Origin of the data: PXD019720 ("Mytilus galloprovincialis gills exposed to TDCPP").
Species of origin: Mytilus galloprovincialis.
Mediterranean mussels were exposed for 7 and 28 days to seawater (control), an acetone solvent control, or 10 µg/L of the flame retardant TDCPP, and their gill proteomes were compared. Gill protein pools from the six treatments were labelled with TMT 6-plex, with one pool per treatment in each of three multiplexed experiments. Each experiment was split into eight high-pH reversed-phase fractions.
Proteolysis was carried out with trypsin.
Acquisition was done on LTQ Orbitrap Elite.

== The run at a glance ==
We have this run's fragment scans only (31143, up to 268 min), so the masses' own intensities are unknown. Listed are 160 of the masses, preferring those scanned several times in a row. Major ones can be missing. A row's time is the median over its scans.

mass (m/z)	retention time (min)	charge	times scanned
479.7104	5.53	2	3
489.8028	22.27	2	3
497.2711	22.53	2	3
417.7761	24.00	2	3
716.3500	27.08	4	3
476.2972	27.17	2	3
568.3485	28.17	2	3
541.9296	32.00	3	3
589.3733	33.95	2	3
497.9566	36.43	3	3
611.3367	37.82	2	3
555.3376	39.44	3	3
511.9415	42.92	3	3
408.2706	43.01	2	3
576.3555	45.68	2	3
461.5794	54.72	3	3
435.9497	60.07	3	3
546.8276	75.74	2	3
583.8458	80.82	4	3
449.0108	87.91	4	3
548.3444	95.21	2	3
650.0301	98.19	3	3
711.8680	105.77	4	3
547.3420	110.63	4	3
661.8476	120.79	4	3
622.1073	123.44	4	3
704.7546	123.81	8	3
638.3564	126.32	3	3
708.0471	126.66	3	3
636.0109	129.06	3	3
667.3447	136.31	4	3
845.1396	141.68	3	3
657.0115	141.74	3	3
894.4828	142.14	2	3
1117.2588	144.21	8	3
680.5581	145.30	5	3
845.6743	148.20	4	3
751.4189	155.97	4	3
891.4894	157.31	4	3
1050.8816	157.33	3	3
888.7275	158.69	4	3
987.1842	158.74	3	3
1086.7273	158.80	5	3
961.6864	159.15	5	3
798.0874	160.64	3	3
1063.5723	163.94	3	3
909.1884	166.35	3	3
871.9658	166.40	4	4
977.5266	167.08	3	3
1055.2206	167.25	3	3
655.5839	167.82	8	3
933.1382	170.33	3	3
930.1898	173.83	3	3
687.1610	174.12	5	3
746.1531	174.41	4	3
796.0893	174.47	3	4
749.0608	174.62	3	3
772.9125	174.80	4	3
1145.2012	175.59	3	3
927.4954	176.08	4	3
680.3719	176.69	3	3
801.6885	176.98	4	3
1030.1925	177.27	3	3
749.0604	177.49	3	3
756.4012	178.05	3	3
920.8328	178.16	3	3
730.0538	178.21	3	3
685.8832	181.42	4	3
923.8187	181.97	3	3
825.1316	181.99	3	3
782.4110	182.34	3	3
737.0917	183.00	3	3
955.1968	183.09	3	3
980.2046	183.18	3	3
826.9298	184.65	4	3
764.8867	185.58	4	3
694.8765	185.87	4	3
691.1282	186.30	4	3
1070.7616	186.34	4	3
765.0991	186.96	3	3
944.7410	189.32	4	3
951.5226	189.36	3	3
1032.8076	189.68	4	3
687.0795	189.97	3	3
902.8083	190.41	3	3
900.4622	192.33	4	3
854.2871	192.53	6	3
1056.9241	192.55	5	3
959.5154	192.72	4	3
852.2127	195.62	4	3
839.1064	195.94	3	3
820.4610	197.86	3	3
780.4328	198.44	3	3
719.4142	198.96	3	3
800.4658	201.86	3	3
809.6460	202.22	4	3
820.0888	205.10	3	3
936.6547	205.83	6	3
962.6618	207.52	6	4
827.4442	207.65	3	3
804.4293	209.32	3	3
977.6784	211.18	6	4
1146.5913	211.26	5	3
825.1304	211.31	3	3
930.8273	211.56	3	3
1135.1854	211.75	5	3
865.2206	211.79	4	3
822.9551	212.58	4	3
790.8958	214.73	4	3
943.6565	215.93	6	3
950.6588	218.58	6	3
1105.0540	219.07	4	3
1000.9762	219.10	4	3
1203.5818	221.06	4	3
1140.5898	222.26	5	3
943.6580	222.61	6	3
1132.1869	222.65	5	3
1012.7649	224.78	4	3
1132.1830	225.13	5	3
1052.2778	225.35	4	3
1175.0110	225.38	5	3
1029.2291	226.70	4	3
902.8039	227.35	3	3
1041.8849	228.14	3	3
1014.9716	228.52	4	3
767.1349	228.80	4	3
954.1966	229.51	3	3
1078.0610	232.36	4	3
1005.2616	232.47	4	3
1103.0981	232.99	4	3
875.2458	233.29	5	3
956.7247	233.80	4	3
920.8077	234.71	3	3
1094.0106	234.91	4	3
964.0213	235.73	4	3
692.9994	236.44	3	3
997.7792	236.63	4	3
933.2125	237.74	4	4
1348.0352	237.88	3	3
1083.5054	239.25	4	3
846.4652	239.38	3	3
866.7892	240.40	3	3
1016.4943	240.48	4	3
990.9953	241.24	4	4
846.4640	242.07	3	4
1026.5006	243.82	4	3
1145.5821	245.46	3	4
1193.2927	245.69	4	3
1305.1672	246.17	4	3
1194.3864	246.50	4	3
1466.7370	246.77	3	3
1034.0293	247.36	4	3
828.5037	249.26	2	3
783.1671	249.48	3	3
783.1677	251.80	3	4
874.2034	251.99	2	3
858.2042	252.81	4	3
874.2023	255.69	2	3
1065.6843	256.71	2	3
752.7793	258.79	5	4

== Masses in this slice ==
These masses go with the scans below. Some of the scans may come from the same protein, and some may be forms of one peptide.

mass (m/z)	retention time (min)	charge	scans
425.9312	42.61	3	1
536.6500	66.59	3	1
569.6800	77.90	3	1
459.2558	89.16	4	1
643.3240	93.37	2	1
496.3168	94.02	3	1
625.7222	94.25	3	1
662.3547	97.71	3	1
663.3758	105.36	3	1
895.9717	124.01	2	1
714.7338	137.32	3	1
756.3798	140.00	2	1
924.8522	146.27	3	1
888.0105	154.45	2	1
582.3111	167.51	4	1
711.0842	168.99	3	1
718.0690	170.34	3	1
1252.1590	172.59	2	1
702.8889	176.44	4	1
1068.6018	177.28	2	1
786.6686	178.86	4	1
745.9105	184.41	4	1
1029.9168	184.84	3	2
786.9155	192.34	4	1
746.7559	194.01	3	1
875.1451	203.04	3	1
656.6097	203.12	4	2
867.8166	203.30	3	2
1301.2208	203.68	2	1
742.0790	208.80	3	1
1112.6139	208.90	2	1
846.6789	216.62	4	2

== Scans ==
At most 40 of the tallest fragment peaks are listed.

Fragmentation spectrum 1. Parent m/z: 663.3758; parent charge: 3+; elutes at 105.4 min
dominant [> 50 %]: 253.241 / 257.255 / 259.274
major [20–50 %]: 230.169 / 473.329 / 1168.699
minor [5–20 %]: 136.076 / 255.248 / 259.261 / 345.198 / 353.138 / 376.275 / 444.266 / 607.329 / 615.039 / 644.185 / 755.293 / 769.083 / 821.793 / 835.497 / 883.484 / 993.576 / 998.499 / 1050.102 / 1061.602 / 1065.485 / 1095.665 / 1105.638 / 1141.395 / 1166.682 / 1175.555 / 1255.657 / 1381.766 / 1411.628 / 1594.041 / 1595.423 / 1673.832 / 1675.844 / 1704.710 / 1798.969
Suggested sequence: (tmt)-DVYYIDC(cam)K(tmt)PK(tmt) (confidence 99%)
Assignments: 376.275 y1, 473.329 y2, 1105.638 y5, 345.198 b1, 444.266 b2, 607.329 b3, 883.484 b5, 998.499 b6, 136.076 Y immonium, 230.169 intact tag

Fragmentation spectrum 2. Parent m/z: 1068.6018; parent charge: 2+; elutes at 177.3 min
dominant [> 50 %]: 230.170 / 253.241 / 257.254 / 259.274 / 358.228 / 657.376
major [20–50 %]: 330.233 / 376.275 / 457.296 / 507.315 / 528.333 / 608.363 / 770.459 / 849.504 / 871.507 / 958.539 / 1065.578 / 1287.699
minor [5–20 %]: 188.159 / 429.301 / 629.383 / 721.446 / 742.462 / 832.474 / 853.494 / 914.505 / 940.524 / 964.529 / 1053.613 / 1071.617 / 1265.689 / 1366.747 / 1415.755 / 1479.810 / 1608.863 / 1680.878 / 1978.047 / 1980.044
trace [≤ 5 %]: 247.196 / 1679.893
Suggested sequence: (tmt)-QVAELTSITDQLTMK(tmt) (confidence 99%)
Assignments: 376.275 y1, 507.315 y2, 608.363 y3, 721.446 y4, 849.504 y5, 964.529 y6, 1065.578 y7, 1265.689 y9, 1366.747 y10, 1608.863 y12, 1679.893 y13, 358.228 b1, 457.296 b2, 528.333 b3, 657.376 b4, 770.459 b5, 871.507 b6, 958.539 b7, 1071.617 b8, 1287.699 b10, 1415.755 b11, 832.474 y5-NH3, 853.494 b6-H2O, 940.524 b7-H2O, 1053.613 b8-H2O, 330.233 a1, 429.301 a2, 629.383 a4, 742.462 a5, 230.170 intact tag

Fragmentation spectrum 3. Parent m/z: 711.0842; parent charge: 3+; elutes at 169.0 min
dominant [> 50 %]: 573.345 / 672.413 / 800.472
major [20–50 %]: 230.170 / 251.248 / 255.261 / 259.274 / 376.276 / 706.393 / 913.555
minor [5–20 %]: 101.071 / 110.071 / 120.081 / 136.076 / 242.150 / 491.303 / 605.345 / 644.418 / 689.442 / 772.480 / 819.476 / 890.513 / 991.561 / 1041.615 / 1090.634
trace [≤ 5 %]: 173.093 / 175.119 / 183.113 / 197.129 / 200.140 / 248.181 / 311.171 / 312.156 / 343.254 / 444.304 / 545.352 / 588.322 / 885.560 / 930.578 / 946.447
Suggested sequence: (tmt)-LTEVQLQVTALTNDK(tmt) (confidence 99%)
Assignments: 376.276 y1, 491.303 y2, 605.345 y3, 706.393 y4, 819.476 y5, 890.513 y6, 991.561 y7, 1090.634 y8, 343.254 b1, 444.304 b2, 573.345 b3, 672.413 b4, 800.472 b5, 913.555 b6, 1041.615 b7, 588.322 y3-NH3, 545.352 a3, 644.418 a4, 772.480 a5, 885.560 a6, 173.093 int TA, 242.150 int QL, 101.071 Q immonium, 230.170 intact tag

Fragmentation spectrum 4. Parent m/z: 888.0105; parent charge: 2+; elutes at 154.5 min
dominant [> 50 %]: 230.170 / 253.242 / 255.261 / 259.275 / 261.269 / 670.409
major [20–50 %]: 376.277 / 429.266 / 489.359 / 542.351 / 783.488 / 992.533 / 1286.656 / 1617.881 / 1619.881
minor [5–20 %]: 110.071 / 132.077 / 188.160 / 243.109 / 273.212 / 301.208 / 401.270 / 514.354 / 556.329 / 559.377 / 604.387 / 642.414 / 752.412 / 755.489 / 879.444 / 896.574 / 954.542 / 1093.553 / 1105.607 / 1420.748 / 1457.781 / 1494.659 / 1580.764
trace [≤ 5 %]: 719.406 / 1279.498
Suggested sequence: (tmt)-AQLQILC(cam)DDLK(tmt) (confidence 99%)
Assignments: 376.277 y1, 489.359 y2, 604.387 y3, 719.406 y4, 879.444 y5, 992.533 y6, 1105.607 y7, 301.208 b1, 429.266 b2, 542.351 b3, 670.409 b4, 783.488 b5, 896.574 b6, 1286.656 b9, 1457.781 y10-NH3, 273.212 a1, 401.270 a2, 514.354 a3, 642.414 a4, 230.170 intact tag

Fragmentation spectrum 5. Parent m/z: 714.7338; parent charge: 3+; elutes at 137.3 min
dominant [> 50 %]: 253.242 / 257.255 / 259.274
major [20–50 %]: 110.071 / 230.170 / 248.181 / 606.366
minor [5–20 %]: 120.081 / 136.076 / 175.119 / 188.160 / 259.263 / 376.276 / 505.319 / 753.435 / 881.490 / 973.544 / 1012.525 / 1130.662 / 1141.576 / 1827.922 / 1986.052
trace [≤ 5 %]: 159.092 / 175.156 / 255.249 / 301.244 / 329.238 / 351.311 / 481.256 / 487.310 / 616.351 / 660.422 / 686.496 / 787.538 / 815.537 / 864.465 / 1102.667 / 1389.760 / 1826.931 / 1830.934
Suggested sequence: (tmt)-VK(tmt)EWEMQFTEK(tmt) (confidence 99%)
Assignments: 376.276 y1, 505.319 y2, 606.366 y3, 753.435 y4, 881.490 y5, 1012.525 y6, 1141.576 y7, 329.238 b1, 686.496 b2, 815.537 b3, 1130.662 b5, 1389.760 b7, 487.310 y2-H2O, 864.465 y5-NH3, 301.244 a1, 787.538 a3, 1102.667 a5, 120.081 F immonium, 159.092 W immonium, 230.170 intact tag

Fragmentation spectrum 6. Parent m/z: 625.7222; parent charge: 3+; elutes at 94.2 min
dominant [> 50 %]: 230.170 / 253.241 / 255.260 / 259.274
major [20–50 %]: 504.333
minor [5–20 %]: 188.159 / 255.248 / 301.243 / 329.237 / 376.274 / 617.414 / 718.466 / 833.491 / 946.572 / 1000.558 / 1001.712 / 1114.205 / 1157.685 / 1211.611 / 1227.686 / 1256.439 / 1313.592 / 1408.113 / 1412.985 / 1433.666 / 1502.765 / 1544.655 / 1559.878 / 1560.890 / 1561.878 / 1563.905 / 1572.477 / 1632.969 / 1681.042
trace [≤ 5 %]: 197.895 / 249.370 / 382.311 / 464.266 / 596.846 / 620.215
Suggested sequence: (tmt)-VK(tmt)ENLDTIQK(tmt) (confidence 99%)
Assignments: 376.274 y1, 504.333 y2, 617.414 y3, 718.466 y4, 833.491 y5, 946.572 y6, 329.237 b1, 1157.685 b6, 301.243 a1, 230.170 intact tag

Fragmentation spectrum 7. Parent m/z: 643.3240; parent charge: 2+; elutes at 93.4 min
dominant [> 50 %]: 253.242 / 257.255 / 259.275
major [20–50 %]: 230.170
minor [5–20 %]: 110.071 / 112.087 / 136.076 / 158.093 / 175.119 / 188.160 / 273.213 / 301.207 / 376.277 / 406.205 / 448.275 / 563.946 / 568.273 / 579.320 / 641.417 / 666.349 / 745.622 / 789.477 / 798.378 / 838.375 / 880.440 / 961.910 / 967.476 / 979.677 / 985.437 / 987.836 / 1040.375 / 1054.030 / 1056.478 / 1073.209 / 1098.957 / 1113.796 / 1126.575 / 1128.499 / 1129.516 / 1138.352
Suggested sequence: (tmt)-AFMSVDSSGR (confidence 99%)
Assignments: 175.119 y1, 406.205 y4, 838.375 y8, 985.437 y9, 301.207 b1, 448.275 b2, 579.320 b3, 666.349 b4, 880.440 b6, 967.476 b7, 158.093 y1-NH3, 273.213 a1, 112.087 R-NH3 immonium, 230.170 intact tag

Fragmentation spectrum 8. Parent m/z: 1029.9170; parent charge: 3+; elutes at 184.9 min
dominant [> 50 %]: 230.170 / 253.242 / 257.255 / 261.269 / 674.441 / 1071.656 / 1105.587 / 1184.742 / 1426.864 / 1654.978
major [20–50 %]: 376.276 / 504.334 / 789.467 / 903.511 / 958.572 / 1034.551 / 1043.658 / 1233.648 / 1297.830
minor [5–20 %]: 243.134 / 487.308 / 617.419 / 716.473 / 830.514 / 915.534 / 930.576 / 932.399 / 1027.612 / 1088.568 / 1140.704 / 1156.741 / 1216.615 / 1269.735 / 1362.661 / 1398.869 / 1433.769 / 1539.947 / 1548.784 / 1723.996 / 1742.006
Suggested sequence: (tmt)-EK(tmt)NQLIIEIDSLQAMNDGLQK(tmt) (confidence 99%)
Assignments: 376.276 y1, 504.334 y2, 617.419 y3, 674.441 y4, 789.467 y5, 903.511 y6, 1034.551 y7, 1105.587 y8, 1233.648 y9, 1433.769 y11, 1548.784 y12, 716.473 b2, 830.514 b3, 958.572 b4, 1071.656 b5, 1184.742 b6, 1297.830 b7, 1426.864 b8, 1539.947 b9, 1654.978 b10, 1742.006 b11, 487.308 y2-NH3, 1088.568 y8-NH3, 1216.615 y9-NH3, 1723.996 b11-H2O, 930.576 a4, 1043.658 a5, 1156.741 a6, 1398.869 a8, 243.134 int IE, 230.170 intact tag

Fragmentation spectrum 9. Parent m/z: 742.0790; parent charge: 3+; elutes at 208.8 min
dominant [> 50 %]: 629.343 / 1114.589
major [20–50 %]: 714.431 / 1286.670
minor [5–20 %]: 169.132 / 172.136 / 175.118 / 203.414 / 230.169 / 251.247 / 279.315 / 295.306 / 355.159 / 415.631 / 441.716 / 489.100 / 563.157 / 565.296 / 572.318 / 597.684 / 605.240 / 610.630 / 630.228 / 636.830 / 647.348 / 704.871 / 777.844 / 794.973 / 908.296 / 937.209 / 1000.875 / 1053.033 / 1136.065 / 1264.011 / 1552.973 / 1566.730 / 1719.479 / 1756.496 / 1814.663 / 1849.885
Suggested sequence: (tmt)-EVNGIPVATPEQLMDIIR (confidence 90%)
Assignments: 175.118 y1, 647.348 y5, 1114.589 y9, 1286.670 y11, 572.318 b3, 629.343 b4, 355.159 int PEQ, 230.169 intact tag

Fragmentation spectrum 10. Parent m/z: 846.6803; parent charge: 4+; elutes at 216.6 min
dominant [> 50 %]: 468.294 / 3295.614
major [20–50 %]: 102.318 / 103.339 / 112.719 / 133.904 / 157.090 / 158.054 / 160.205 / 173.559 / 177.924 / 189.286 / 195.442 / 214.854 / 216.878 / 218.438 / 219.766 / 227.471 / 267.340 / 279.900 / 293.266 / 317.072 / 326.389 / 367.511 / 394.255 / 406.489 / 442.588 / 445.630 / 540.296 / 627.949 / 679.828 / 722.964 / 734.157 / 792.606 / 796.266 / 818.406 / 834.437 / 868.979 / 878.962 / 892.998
Suggested sequence: no confident match

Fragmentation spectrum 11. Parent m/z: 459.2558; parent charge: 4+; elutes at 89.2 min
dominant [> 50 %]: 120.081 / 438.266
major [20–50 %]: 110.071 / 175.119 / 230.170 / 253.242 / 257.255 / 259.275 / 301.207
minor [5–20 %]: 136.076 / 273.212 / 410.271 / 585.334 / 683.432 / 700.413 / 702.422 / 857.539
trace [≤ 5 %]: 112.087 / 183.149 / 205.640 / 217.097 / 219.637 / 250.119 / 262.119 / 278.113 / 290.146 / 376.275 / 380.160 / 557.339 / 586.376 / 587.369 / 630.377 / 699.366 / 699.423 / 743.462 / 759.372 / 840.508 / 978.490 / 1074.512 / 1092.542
Suggested sequence: (tmt)-AHFNYDPLK(tmt)DR (confidence 99%)
Assignments: 175.119 y1, 290.146 y2, 857.539 y5, 301.207 b1, 438.266 b2, 219.637 b2²⁺, 585.334 b3, 1074.512 b7, 630.377 y3-NH3, 743.462 y4-NH3, 840.508 y5-NH3, 273.212 a1, 410.271 a2, 557.339 a3, 250.119 int NY-CO, 262.119 int FN, 278.113 int NY, 586.376 int LK(tmt)D, 683.432 int DPLK(tmt), 110.071 H immonium, 112.087 R-NH3 immonium, 120.081 F immonium, 136.076 Y immonium, 230.170 intact tag

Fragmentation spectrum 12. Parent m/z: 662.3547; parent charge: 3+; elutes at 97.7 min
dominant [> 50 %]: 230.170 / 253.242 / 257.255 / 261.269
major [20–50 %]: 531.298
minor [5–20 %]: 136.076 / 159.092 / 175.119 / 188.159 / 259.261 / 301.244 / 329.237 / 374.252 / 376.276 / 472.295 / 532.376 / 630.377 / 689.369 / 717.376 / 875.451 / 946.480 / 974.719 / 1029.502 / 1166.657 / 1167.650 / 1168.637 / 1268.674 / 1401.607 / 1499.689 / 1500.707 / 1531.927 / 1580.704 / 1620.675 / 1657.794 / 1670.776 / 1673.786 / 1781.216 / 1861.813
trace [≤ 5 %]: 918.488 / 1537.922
Suggested sequence: (tmt)-VSDWTGATYQDK(tmt)R (confidence 99%)
Assignments: 175.119 y1, 532.376 y2, 1167.650 y8, 1268.674 y9, 329.237 b1, 531.298 b3, 717.376 b4, 875.451 b6, 946.480 b7, 630.377 y3-NH3, 1029.502 b8-H2O, 301.244 a1, 918.488 a7, 136.076 Y immonium, 159.092 W immonium, 230.170 intact tag

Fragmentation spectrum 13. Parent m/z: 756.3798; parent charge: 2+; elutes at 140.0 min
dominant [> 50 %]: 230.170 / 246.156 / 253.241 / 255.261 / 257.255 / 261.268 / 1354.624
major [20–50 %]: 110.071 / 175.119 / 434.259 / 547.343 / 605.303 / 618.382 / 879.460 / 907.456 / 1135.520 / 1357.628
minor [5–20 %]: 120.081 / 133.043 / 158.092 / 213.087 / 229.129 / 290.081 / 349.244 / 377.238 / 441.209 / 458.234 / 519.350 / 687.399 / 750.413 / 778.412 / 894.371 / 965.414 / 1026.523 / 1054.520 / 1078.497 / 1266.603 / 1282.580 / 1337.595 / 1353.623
Suggested sequence: (tmt)-FGIAC(cam)EFPDAR (confidence 99%)
Assignments: 175.119 y1, 246.156 y2, 458.234 y4, 605.303 y5, 894.371 y7, 965.414 y8, 1078.497 y9, 1135.520 y10, 377.238 b1, 434.259 b2, 547.343 b3, 618.382 b4, 778.412 b5, 907.456 b6, 1054.520 b7, 1266.603 b9, 158.092 y1-NH3, 229.129 y2-NH3, 441.209 y4-NH3, 349.244 a1, 519.350 a3, 750.413 a5, 879.460 a6, 1026.523 a7, 213.087 int PD, 290.081 int C(cam)E, 120.081 F immonium, 133.043 C(cam) immonium, 230.170 intact tag

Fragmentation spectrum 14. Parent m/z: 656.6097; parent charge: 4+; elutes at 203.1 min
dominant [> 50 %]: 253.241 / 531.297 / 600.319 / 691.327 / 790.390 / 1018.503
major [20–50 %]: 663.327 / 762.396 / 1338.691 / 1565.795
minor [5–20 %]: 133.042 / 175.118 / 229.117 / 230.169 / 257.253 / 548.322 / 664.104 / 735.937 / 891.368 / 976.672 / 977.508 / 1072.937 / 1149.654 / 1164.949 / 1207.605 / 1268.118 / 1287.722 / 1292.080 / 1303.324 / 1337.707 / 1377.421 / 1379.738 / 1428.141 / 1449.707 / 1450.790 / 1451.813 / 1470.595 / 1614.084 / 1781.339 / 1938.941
Suggested sequence: (tmt)-ATEC(cam)VLDLLTEFNK(tmt)VQER (confidence 90%)
Assignments: 175.118 y1, 1149.654 y7, 1379.738 y9, 531.297 b3, 691.327 b4, 790.390 b5, 1018.503 b7, 663.327 a4, 762.396 a5, 133.042 C(cam) immonium, 230.169 intact tag

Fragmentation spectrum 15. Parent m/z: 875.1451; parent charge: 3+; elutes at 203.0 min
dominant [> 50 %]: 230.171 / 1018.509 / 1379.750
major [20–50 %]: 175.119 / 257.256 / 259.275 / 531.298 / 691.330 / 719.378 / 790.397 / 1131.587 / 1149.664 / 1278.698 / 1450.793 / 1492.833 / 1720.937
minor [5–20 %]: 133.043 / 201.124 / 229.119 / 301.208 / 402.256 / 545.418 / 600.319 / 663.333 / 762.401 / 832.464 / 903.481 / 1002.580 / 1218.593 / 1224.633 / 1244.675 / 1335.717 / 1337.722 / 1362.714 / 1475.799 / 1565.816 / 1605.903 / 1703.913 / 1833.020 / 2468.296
The same neutral mass as scan 14, at another charge and at about the same time. Shared peaks include that scan's b3, b4, b5, b7, y1, y7 and y9.
Suggested sequence: (tmt)-ATEC(cam)VLDLLTEFNK(tmt)VQER (confidence 98%)
Assignments: 175.119 y1, 1002.580 y6, 1149.664 y7, 1278.698 y8, 1379.750 y9, 1492.833 y10, 1605.903 y11, 1720.937 y12, 301.208 b1, 402.256 b2, 531.298 b3, 691.330 b4, 790.397 b5, 903.481 b6, 1018.509 b7, 1131.587 b8, 1244.675 b9, 1362.714 y9-NH3, 1475.799 y10-NH3, 1703.913 y12-NH3, 663.333 a4, 762.401 a5, 201.124 int LD-CO, 229.119 int LD, 133.043 C(cam) immonium, 230.171 intact tag

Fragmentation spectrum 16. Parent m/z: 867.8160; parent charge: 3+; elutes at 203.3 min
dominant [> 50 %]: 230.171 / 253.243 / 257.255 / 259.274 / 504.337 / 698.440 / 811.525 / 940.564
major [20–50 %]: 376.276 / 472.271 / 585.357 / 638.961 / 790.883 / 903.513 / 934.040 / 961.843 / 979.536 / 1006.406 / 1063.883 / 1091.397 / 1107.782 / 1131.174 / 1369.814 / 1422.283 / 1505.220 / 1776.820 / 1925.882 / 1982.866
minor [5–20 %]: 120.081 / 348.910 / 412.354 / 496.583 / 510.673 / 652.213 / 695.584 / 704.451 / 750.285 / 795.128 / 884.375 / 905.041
Relative to scan 8, this peptide measures about 486.30 Da lighter. Shared peaks include scan 8's y1, y2 and y6. Shifted by that mass: scan 8's b4 to 472.271 (b2 here), b5 to 585.357 (b3 here), b6 to 698.440 (b4 here), b7 to 811.525 (b5 here), b8 to 940.564 (b6 here).
Suggested sequence: (tmt)-NQLIIEIDSLQAMNDGLQK(tmt) (confidence 90%)
Assignments: 376.276 y1, 504.337 y2, 903.513 y6, 472.271 b2, 585.357 b3, 698.440 b4, 811.525 b5, 940.564 b6, 230.171 intact tag

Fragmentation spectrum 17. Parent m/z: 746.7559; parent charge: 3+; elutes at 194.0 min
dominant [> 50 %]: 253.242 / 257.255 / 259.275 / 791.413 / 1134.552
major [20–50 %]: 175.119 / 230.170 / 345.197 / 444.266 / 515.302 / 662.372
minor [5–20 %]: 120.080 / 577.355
Suggested sequence: (tmt)-DVAFEVEDLQAIFK(tmt)R (confidence 99%)
Assignments: 175.119 y1, 345.197 b1, 444.266 b2, 515.302 b3, 662.372 b4, 791.413 b5, 1134.552 b8, 120.080 F immonium, 230.170 intact tag

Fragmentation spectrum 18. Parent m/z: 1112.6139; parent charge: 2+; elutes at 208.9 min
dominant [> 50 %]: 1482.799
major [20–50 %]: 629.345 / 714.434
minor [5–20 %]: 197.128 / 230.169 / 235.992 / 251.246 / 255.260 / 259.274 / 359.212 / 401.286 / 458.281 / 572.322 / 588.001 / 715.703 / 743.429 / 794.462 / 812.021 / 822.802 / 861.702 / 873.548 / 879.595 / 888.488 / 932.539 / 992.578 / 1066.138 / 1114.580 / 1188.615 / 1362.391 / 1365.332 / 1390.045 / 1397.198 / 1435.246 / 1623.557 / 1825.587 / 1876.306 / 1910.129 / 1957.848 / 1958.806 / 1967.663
Same neutral mass as scan 9, in a different charge state and at about the same time. The peaks in common include that scan's b3, b4 and y9.
Suggested sequence: (tmt)-EVNGIPVATPEQLMDIIR (confidence 90%)
Assignments: 401.286 y3, 888.488 y7, 1114.580 y9, 1482.799 y13, 359.212 b1, 458.281 b2, 572.322 b3, 629.345 b4, 230.169 intact tag

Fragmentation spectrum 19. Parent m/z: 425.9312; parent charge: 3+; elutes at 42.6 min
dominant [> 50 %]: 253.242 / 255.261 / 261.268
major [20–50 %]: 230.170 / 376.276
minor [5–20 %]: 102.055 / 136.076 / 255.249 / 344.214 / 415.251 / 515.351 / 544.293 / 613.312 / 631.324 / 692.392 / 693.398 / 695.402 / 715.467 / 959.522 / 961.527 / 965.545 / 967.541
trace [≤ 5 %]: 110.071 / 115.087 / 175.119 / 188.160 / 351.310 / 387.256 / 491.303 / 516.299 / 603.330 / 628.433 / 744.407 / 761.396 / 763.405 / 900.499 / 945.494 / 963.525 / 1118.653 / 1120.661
Suggested sequence: (tmt)-NAESLRK(tmt) (confidence 95%)
Assignments: 376.276 y1, 344.214 b1, 415.251 b2, 544.293 b3, 631.324 b4, 744.407 b5, 515.351 y2-NH3, 628.433 y3-NH3, 715.467 y4-NH3, 613.312 b4-H2O, 387.256 a2, 516.299 a3, 603.330 a4, 102.055 E immonium, 230.170 intact tag

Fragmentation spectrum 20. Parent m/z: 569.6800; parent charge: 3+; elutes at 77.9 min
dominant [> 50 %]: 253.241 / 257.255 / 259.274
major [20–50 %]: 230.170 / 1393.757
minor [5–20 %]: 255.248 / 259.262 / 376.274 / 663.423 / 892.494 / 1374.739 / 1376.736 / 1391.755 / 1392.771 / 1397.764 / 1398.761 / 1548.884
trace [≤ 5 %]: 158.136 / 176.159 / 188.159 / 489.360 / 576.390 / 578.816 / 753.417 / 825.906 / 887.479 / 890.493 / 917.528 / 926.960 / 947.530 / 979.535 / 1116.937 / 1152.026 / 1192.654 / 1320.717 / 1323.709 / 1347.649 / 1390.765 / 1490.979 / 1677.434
Suggested sequence: (tmt)-LK(tmt)DNDSSLK(tmt) (confidence 90%)
Assignments: 376.274 y1, 489.360 y2, 576.390 y3, 663.423 y4, 892.494 y6, 230.170 intact tag

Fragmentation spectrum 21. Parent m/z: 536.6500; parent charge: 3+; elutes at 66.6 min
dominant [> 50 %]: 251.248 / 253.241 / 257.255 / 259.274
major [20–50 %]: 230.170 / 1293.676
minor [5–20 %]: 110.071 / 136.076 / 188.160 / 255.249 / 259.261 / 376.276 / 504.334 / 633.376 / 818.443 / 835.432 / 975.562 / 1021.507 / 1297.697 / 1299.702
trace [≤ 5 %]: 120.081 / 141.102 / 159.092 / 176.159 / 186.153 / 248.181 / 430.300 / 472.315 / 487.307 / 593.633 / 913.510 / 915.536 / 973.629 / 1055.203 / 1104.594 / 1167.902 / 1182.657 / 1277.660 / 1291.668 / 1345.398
Suggested sequence: (tmt)-K(tmt)WSDEQK(tmt) (confidence 90%)
Assignments: 376.276 y1, 504.334 y2, 633.376 y3, 835.432 y5, 1021.507 y6, 975.562 b4, 1104.594 b5, 487.307 y2-NH3, 159.092 W immonium, 230.170 intact tag

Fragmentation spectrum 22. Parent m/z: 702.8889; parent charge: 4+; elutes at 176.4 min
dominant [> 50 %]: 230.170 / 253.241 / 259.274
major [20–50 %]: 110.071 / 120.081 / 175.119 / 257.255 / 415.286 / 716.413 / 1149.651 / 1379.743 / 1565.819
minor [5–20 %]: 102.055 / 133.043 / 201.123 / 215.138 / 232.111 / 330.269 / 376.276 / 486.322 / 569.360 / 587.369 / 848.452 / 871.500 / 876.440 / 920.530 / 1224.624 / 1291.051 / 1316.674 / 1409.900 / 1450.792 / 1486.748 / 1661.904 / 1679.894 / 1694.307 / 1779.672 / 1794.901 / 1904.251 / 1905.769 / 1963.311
Compared with scan 15, this peptide measures about 185.11 Da heavier. Recurring here: that scan's y1, y7 and y9. Shifted by that mass: that scan's b1 to 486.322 (b3 here), b2 to 587.369 (b4 here), b3 to 716.413 (b5 here), b4 to 876.440 (b6 here).
Suggested sequence: GK(tmt)ATEC(cam)VLDLLTEFNK(tmt)VQER (confidence 90%)
Assignments: 175.119 y1, 1149.651 y7, 1379.743 y9, 415.286 b2, 486.322 b3, 587.369 b4, 716.413 b5, 876.440 b6, 569.360 b4-H2O, 848.452 a6, 102.055 E immonium, 120.081 F immonium, 133.043 C(cam) immonium, 230.170 intact tag

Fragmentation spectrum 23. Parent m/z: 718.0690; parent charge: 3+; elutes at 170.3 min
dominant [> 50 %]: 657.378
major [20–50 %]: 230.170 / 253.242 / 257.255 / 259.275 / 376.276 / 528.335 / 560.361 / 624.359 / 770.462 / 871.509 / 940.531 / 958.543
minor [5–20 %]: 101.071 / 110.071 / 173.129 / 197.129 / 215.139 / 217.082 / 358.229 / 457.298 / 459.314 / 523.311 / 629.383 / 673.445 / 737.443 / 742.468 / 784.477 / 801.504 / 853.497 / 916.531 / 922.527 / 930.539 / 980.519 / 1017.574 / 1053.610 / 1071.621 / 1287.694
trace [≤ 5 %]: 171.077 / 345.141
Against scan 2, the neutral mass is about 16.00 Da heavier. Recurring here: scan 2's b3, b4, b5, b6, b7, b8, b10 and y1. Moved by the same mass: scan 2's y2 to 523.311, y3 to 624.359, y4 to 737.443.
Suggested sequence: (tmt)-QVAELTSITDQLTM(ox)K(tmt) (confidence 99%)
Assignments: 376.276 y1, 523.311 y2, 624.359 y3, 737.443 y4, 358.229 b1, 457.298 b2, 528.335 b3, 657.378 b4, 770.462 b5, 871.509 b6, 958.543 b7, 1071.621 b8, 1287.694 b10, 459.314 y2-CH4SO, 560.361 y3-CH4SO, 673.445 y4-CH4SO, 801.504 y5-CH4SO, 916.531 y6-CH4SO, 1017.574 y7-CH4SO, 853.497 b6-H2O, 940.531 b7-H2O, 1053.610 b8-H2O, 629.383 a4, 742.468 a5, 197.129 int LT-H2O, 215.139 int LT, 217.082 int TD, 345.141 int TDQ, 101.071 Q immonium, 230.170 intact tag

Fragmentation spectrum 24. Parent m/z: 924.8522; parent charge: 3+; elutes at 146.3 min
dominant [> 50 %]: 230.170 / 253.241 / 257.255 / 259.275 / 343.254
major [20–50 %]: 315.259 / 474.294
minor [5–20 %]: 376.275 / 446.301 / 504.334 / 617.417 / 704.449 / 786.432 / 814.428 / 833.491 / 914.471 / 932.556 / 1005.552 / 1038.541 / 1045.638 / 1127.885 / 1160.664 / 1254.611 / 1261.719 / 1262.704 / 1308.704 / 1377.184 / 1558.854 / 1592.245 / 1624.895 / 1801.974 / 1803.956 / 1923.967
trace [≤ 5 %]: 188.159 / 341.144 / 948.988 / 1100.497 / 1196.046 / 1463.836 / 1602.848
Suggested sequence: (tmt)-LMPNEPENK(tmt)TDIVESLQK(tmt) (confidence 99%)
Assignments: 376.275 y1, 504.334 y2, 617.417 y3, 704.449 y4, 833.491 y5, 932.556 y6, 1045.638 y7, 1160.664 y8, 1261.719 y9, 343.254 b1, 474.294 b2, 814.428 b5, 315.259 a1, 446.301 a2, 786.432 a5, 341.144 int PNE, 914.471 int PENK(tmt)TD, 230.170 intact tag

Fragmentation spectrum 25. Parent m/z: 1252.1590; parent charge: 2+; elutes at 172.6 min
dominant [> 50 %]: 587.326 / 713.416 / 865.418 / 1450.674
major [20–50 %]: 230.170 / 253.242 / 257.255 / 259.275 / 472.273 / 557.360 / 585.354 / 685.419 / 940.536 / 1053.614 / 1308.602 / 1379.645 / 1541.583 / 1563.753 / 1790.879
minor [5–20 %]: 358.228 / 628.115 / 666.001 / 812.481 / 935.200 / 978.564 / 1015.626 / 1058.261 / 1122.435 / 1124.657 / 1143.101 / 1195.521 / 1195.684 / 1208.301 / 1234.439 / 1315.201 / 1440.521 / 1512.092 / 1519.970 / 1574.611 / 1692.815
Suggested sequence: (tmt)-QNLQVQLAAIQSDYDNLNAR (confidence 99%)
Assignments: 587.326 y5, 865.418 y7, 1195.521 y10, 1308.602 y11, 1379.645 y12, 1450.674 y13, 1563.753 y14, 1790.879 y16, 358.228 b1, 472.273 b2, 585.354 b3, 713.416 b4, 812.481 b5, 940.536 b6, 1053.614 b7, 1124.657 b8, 1195.684 b9, 557.360 a3, 685.419 a4, 230.170 intact tag

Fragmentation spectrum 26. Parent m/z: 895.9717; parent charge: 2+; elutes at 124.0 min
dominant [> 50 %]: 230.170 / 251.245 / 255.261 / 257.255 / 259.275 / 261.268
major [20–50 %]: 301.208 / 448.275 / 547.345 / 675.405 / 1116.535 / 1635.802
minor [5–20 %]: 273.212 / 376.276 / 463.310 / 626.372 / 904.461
Suggested sequence: (tmt)-AFVQPDYDYSK(tmt) (confidence 99%)
Assignments: 376.276 y1, 463.310 y2, 626.372 y3, 904.461 y5, 1116.535 y7, 301.208 b1, 448.275 b2, 547.345 b3, 675.405 b4, 273.212 a1, 230.170 intact tag

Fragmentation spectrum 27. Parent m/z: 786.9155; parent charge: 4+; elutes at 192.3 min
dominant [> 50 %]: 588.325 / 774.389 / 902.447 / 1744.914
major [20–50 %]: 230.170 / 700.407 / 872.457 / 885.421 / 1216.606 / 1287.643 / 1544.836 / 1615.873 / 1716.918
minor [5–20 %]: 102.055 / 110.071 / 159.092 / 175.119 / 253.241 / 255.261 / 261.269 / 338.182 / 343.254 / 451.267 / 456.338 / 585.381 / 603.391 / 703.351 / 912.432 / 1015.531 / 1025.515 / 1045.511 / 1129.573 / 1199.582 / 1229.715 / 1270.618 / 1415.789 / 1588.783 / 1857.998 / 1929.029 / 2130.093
Suggested sequence: (tmt)-LLEN(deam)GDK(tmt)WEAEIASNLQADHLYR (confidence 99%)
Assignments: 175.119 y1, 338.182 y2, 451.267 y3, 588.325 y4, 703.351 y5, 774.389 y6, 902.447 y7, 1015.531 y8, 1129.573 y9, 1216.606 y10, 1287.643 y11, 343.254 b1, 456.338 b2, 585.381 b3, 700.407 b4, 872.457 b6, 1229.715 b7, 1415.789 b8, 1544.836 b9, 1615.873 b10, 1744.914 b11, 1857.998 b12, 1929.029 b13, 2130.093 b15, 885.421 y7-NH3, 1199.582 y10-NH3, 1270.618 y11-NH3, 1716.918 a11, 102.055 E immonium, 110.071 H immonium, 159.092 W immonium, 230.170 intact tag

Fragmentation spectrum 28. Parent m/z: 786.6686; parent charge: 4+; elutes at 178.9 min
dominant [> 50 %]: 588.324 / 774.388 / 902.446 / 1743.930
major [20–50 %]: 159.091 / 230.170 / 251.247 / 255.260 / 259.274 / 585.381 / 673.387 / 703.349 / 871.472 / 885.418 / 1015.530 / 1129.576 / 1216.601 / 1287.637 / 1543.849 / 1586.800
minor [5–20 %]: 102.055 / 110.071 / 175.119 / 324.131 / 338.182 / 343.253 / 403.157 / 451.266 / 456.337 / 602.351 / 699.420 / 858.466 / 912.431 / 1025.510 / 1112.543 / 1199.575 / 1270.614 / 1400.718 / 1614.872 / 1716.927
Against scan 27, this peptide measures about 0.99 Da lighter. Shared peaks include that scan's y4, y5, y6, y7, y8, y9, y10 and y11. Moved by the same mass: scan 27's b4 to 699.420, b6 to 871.472, b9 to 1543.849, b10 to 1614.872, b11 to 1743.930.
Suggested sequence: (tmt)-LLENGDK(tmt)WEAEIASNLQADHLYR (confidence 99%)
Assignments: 175.119 y1, 338.182 y2, 451.266 y3, 588.324 y4, 703.349 y5, 774.388 y6, 902.446 y7, 1015.530 y8, 1129.576 y9, 1216.601 y10, 1287.637 y11, 1400.718 y12, 343.253 b1, 456.337 b2, 585.381 b3, 699.420 b4, 871.472 b6, 1543.849 b9, 1614.872 b10, 1743.930 b11, 885.418 y7-NH3, 1112.543 y9-NH3, 1199.575 y10-NH3, 1270.614 y11-NH3, 324.131 int ADH, 673.387 int K(tmt)WE, 102.055 E immonium, 110.071 H immonium, 159.091 W immonium, 230.170 intact tag

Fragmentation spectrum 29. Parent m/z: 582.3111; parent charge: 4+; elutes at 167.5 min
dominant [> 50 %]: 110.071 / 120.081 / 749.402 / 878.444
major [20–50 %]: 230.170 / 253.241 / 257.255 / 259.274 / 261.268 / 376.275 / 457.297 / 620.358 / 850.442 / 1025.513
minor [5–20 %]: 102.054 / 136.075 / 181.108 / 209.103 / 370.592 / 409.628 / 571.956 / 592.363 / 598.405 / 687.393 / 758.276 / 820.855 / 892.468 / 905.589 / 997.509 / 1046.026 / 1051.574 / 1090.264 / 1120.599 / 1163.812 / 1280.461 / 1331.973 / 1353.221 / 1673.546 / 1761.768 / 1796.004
Suggested sequence: (tmt)-LNYEEFLHAFEDGRK(tmt) (confidence 99%)
Assignments: 376.275 y1, 1051.574 y7, 457.297 b2, 620.358 b3, 749.402 b4, 878.444 b5, 1025.513 b6, 687.393 y4-NH3, 592.363 a3, 181.108 int HA-CO, 209.103 int HA, 102.054 E immonium, 110.071 H immonium, 120.081 F immonium, 136.075 Y immonium, 230.170 intact tag

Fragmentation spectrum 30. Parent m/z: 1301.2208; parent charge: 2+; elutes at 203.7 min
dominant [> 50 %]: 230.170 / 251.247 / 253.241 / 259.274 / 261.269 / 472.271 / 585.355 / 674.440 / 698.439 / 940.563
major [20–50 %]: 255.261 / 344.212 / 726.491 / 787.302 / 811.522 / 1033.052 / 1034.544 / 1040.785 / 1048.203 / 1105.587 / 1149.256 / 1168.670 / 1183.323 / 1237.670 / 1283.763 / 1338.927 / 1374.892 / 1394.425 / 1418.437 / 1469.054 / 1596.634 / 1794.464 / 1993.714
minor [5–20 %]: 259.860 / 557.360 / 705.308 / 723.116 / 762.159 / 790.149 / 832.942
The same neutral mass as scan 16, at another charge and at about the same time. Recurring here: that scan's b2, b3, b4, b5 and b6.
Suggested sequence: (tmt)-NQLIIEIDSLQAMNDGLQK(tmt) (confidence 99%)
Assignments: 674.440 y4, 1034.544 y7, 1105.587 y8, 344.212 b1, 472.271 b2, 585.355 b3, 698.439 b4, 811.522 b5, 940.563 b6, 1168.670 b8, 557.360 a3, 230.170 intact tag

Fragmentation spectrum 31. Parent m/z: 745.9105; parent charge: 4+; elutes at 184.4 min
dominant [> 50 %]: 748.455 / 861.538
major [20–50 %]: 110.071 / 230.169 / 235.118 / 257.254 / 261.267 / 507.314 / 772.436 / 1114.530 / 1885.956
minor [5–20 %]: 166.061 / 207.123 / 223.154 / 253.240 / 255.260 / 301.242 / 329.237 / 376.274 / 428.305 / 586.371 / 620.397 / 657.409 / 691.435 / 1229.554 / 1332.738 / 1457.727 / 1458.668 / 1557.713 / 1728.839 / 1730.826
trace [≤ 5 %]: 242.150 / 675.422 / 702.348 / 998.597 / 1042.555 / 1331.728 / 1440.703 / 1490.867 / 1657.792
Suggested sequence: (tmt)-VVGTAN(deam)GRDLDEILSDPHIGALMK(tmt) (confidence 98%)
Assignments: 376.274 y1, 507.314 y2, 620.397 y3, 691.435 y4, 748.455 y5, 861.538 y6, 998.597 y7, 329.237 b1, 428.305 b2, 586.371 b4, 657.409 b5, 772.436 b6, 1457.727 b12, 1885.956 b16, 1440.703 b12-NH3, 301.242 a1, 207.123 int PH-CO, 235.118 int PH, 242.150 int IGA, 110.071 H immonium, 230.169 intact tag

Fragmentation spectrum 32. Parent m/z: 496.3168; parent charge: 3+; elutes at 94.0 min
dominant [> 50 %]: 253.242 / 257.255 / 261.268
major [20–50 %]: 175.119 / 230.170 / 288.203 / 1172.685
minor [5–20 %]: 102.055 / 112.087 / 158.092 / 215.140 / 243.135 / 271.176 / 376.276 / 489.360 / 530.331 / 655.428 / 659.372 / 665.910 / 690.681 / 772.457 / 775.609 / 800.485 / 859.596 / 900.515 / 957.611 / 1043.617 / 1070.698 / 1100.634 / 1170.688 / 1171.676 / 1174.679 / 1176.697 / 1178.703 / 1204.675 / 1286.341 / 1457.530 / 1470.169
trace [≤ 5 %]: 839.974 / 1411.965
Suggested sequence: (tmt)-K(tmt)QLEIEIR (confidence 99%)
Assignments: 175.119 y1, 288.203 y2, 530.331 y4, 659.372 y5, 772.457 y6, 900.515 y7, 957.611 b4, 1070.698 b5, 158.092 y1-NH3, 271.176 y2-NH3, 102.055 E immonium, 112.087 R-NH3 immonium, 230.170 intact tag

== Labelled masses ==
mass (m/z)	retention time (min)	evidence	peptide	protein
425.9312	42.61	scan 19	(tmt)-NAESLRK(tmt)	Paramyosin (O96064)
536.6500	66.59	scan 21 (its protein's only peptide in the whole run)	(tmt)-K(tmt)WSDEQK(tmt)	C-type lectin domain-containing protein (A0A8B6HEU0) (rests on one peptide)
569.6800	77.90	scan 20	(tmt)-LK(tmt)DNDSSLK(tmt)	Tropomodulin (A0A8B6EPT1)
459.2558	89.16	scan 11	(tmt)-AHFNYDPLK(tmt)DR	MAGUK p55 subfamily member 6 (A0A8B6DCW7)
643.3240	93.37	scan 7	(tmt)-AFMSVDSSGR	EF-hand domain-containing protein (A0A8B6FAA7)
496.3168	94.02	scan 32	(tmt)-K(tmt)QLEIEIR	Paramyosin (O96064)
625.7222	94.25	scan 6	(tmt)-VK(tmt)ENLDTIQK(tmt)	4-hydroxyphenylpyruvate dioxygenase (A0A8B6BF89)
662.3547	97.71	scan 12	(tmt)-VSDWTGATYQDK(tmt)R	Eukaryotic translation initiation factor 3 subunit D (A0A8B6EC57)
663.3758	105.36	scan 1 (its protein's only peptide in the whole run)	(tmt)-DVYYIDC(cam)K(tmt)PK(tmt)	WW domain-containing oxidoreductase (A0A8B6EIP0) (rests on one peptide)
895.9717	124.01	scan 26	(tmt)-AFVQPDYDYSK(tmt)	MAGUK p55 subfamily member 6 (A0A8B6DCW7)
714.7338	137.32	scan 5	(tmt)-VK(tmt)EWEMQFTEK(tmt)	Membrane-associated progesterone receptor component (A0A8B6CVA6)
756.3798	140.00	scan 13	(tmt)-FGIAC(cam)EFPDAR	Tropomodulin (A0A8B6EPT1)
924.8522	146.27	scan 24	(tmt)-LMPNEPENK(tmt)TDIVESLQK(tmt)	Tropomodulin (A0A8B6EPT1)
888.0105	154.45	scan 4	(tmt)-AQLQILC(cam)DDLK(tmt)	Paramyosin (O96064)
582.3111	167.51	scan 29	(tmt)-LNYEEFLHAFEDGRK(tmt)	EF-hand domain-containing protein (A0A8B6FAA7)
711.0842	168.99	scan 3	(tmt)-LTEVQLQVTALTNDK(tmt)	Paramyosin (O96064)
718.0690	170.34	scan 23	(tmt)-QVAELTSITDQLTM(ox)K(tmt)	Paramyosin (O96064)
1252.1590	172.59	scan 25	(tmt)-QNLQVQLAAIQSDYDNLNAR	Paramyosin (O96064)
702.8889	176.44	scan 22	GK(tmt)ATEC(cam)VLDLLTEFNK(tmt)VQER	Fucolectin tachylectin-4 pentraxin-1 domain-containing protein (A0A8B6E4M4)
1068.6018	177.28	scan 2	(tmt)-QVAELTSITDQLTMK(tmt)	Paramyosin (O96064)
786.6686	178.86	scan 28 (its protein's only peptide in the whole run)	(tmt)-LLENGDK(tmt)WEAEIASNLQADHLYR	NADH dehydrogenase (Ubiquinone) Fe-S protein 8 (A0A8B6F6S0) (rests on one peptide)
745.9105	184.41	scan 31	(tmt)-VVGTAN(deam)GRDLDEILSDPHIGALMK(tmt)	MAGUK p55 subfamily member 6 (A0A8B6DCW7)
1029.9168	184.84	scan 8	(tmt)-EK(tmt)NQLIIEIDSLQAMNDGLQK(tmt)	Paramyosin (O96064)
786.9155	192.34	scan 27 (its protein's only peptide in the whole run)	(tmt)-LLEN(deam)GDK(tmt)WEAEIASNLQADHLYR	NADH dehydrogenase (Ubiquinone) Fe-S protein 8 (A0A8B6F6S0) (rests on one peptide)
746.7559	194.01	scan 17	(tmt)-DVAFEVEDLQAIFK(tmt)R	4-hydroxyphenylpyruvate dioxygenase (A0A8B6BF89)
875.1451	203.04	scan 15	(tmt)-ATEC(cam)VLDLLTEFNK(tmt)VQER	Fucolectin tachylectin-4 pentraxin-1 domain-containing protein (A0A8B6E4M4)
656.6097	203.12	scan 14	(tmt)-ATEC(cam)VLDLLTEFNK(tmt)VQER	Fucolectin tachylectin-4 pentraxin-1 domain-containing protein (A0A8B6E4M4)
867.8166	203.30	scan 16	(tmt)-NQLIIEIDSLQAMNDGLQK(tmt)	Paramyosin (O96064)
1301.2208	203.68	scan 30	(tmt)-NQLIIEIDSLQAMNDGLQK(tmt)	Paramyosin (O96064)
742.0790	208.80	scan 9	(tmt)-EVNGIPVATPEQLMDIIR	MAGUK p55 subfamily member 6 (A0A8B6DCW7)
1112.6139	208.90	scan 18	(tmt)-EVNGIPVATPEQLMDIIR	MAGUK p55 subfamily member 6 (A0A8B6DCW7)
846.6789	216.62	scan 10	no label	-

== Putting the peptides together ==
- Scans 2, 3, 4, 8, 16, 19, 23, 25, 30 and 32: 8 peptides of Paramyosin (O96064). These scans cover residues 145-165, 231-241, 252-271, 639-653, 704-717 and 786-800 of its 864 residues.
- Scans 6 and 17: 2 peptides of 4-hydroxyphenylpyruvate dioxygenase (MGAL_10B086676, A0A8B6BF89). These scans cover residues 14-28 and 226-235 of its 297 residues.
- Scans 7 and 29: 2 peptides of EF-hand domain-containing protein (MGAL_10B021726, A0A8B6FAA7). These scans cover residues 883-892 and 1063-1077 of its 1535 residues.
- Scans 9, 11, 18, 26 and 31: 4 peptides of MAGUK p55 subfamily member 6 (MGAL_10B005294, A0A8B6DCW7). These scans cover residues 86-109, 194-211, 238-248 and 303-313 of its 569 residues.
- Scans 13, 20 and 24: 3 peptides of Tropomodulin (MGAL_10B039014, A0A8B6EPT1). These scans cover residues 181-207 and 325-335 of its 357 residues.
- Scans 14, 15 and 22: 2 peptides of Fucolectin tachylectin-4 pentraxin-1 domain-containing protein (MGAL_10B059956, A0A8B6E4M4). These scans cover residues 24-43 of its 171 residues.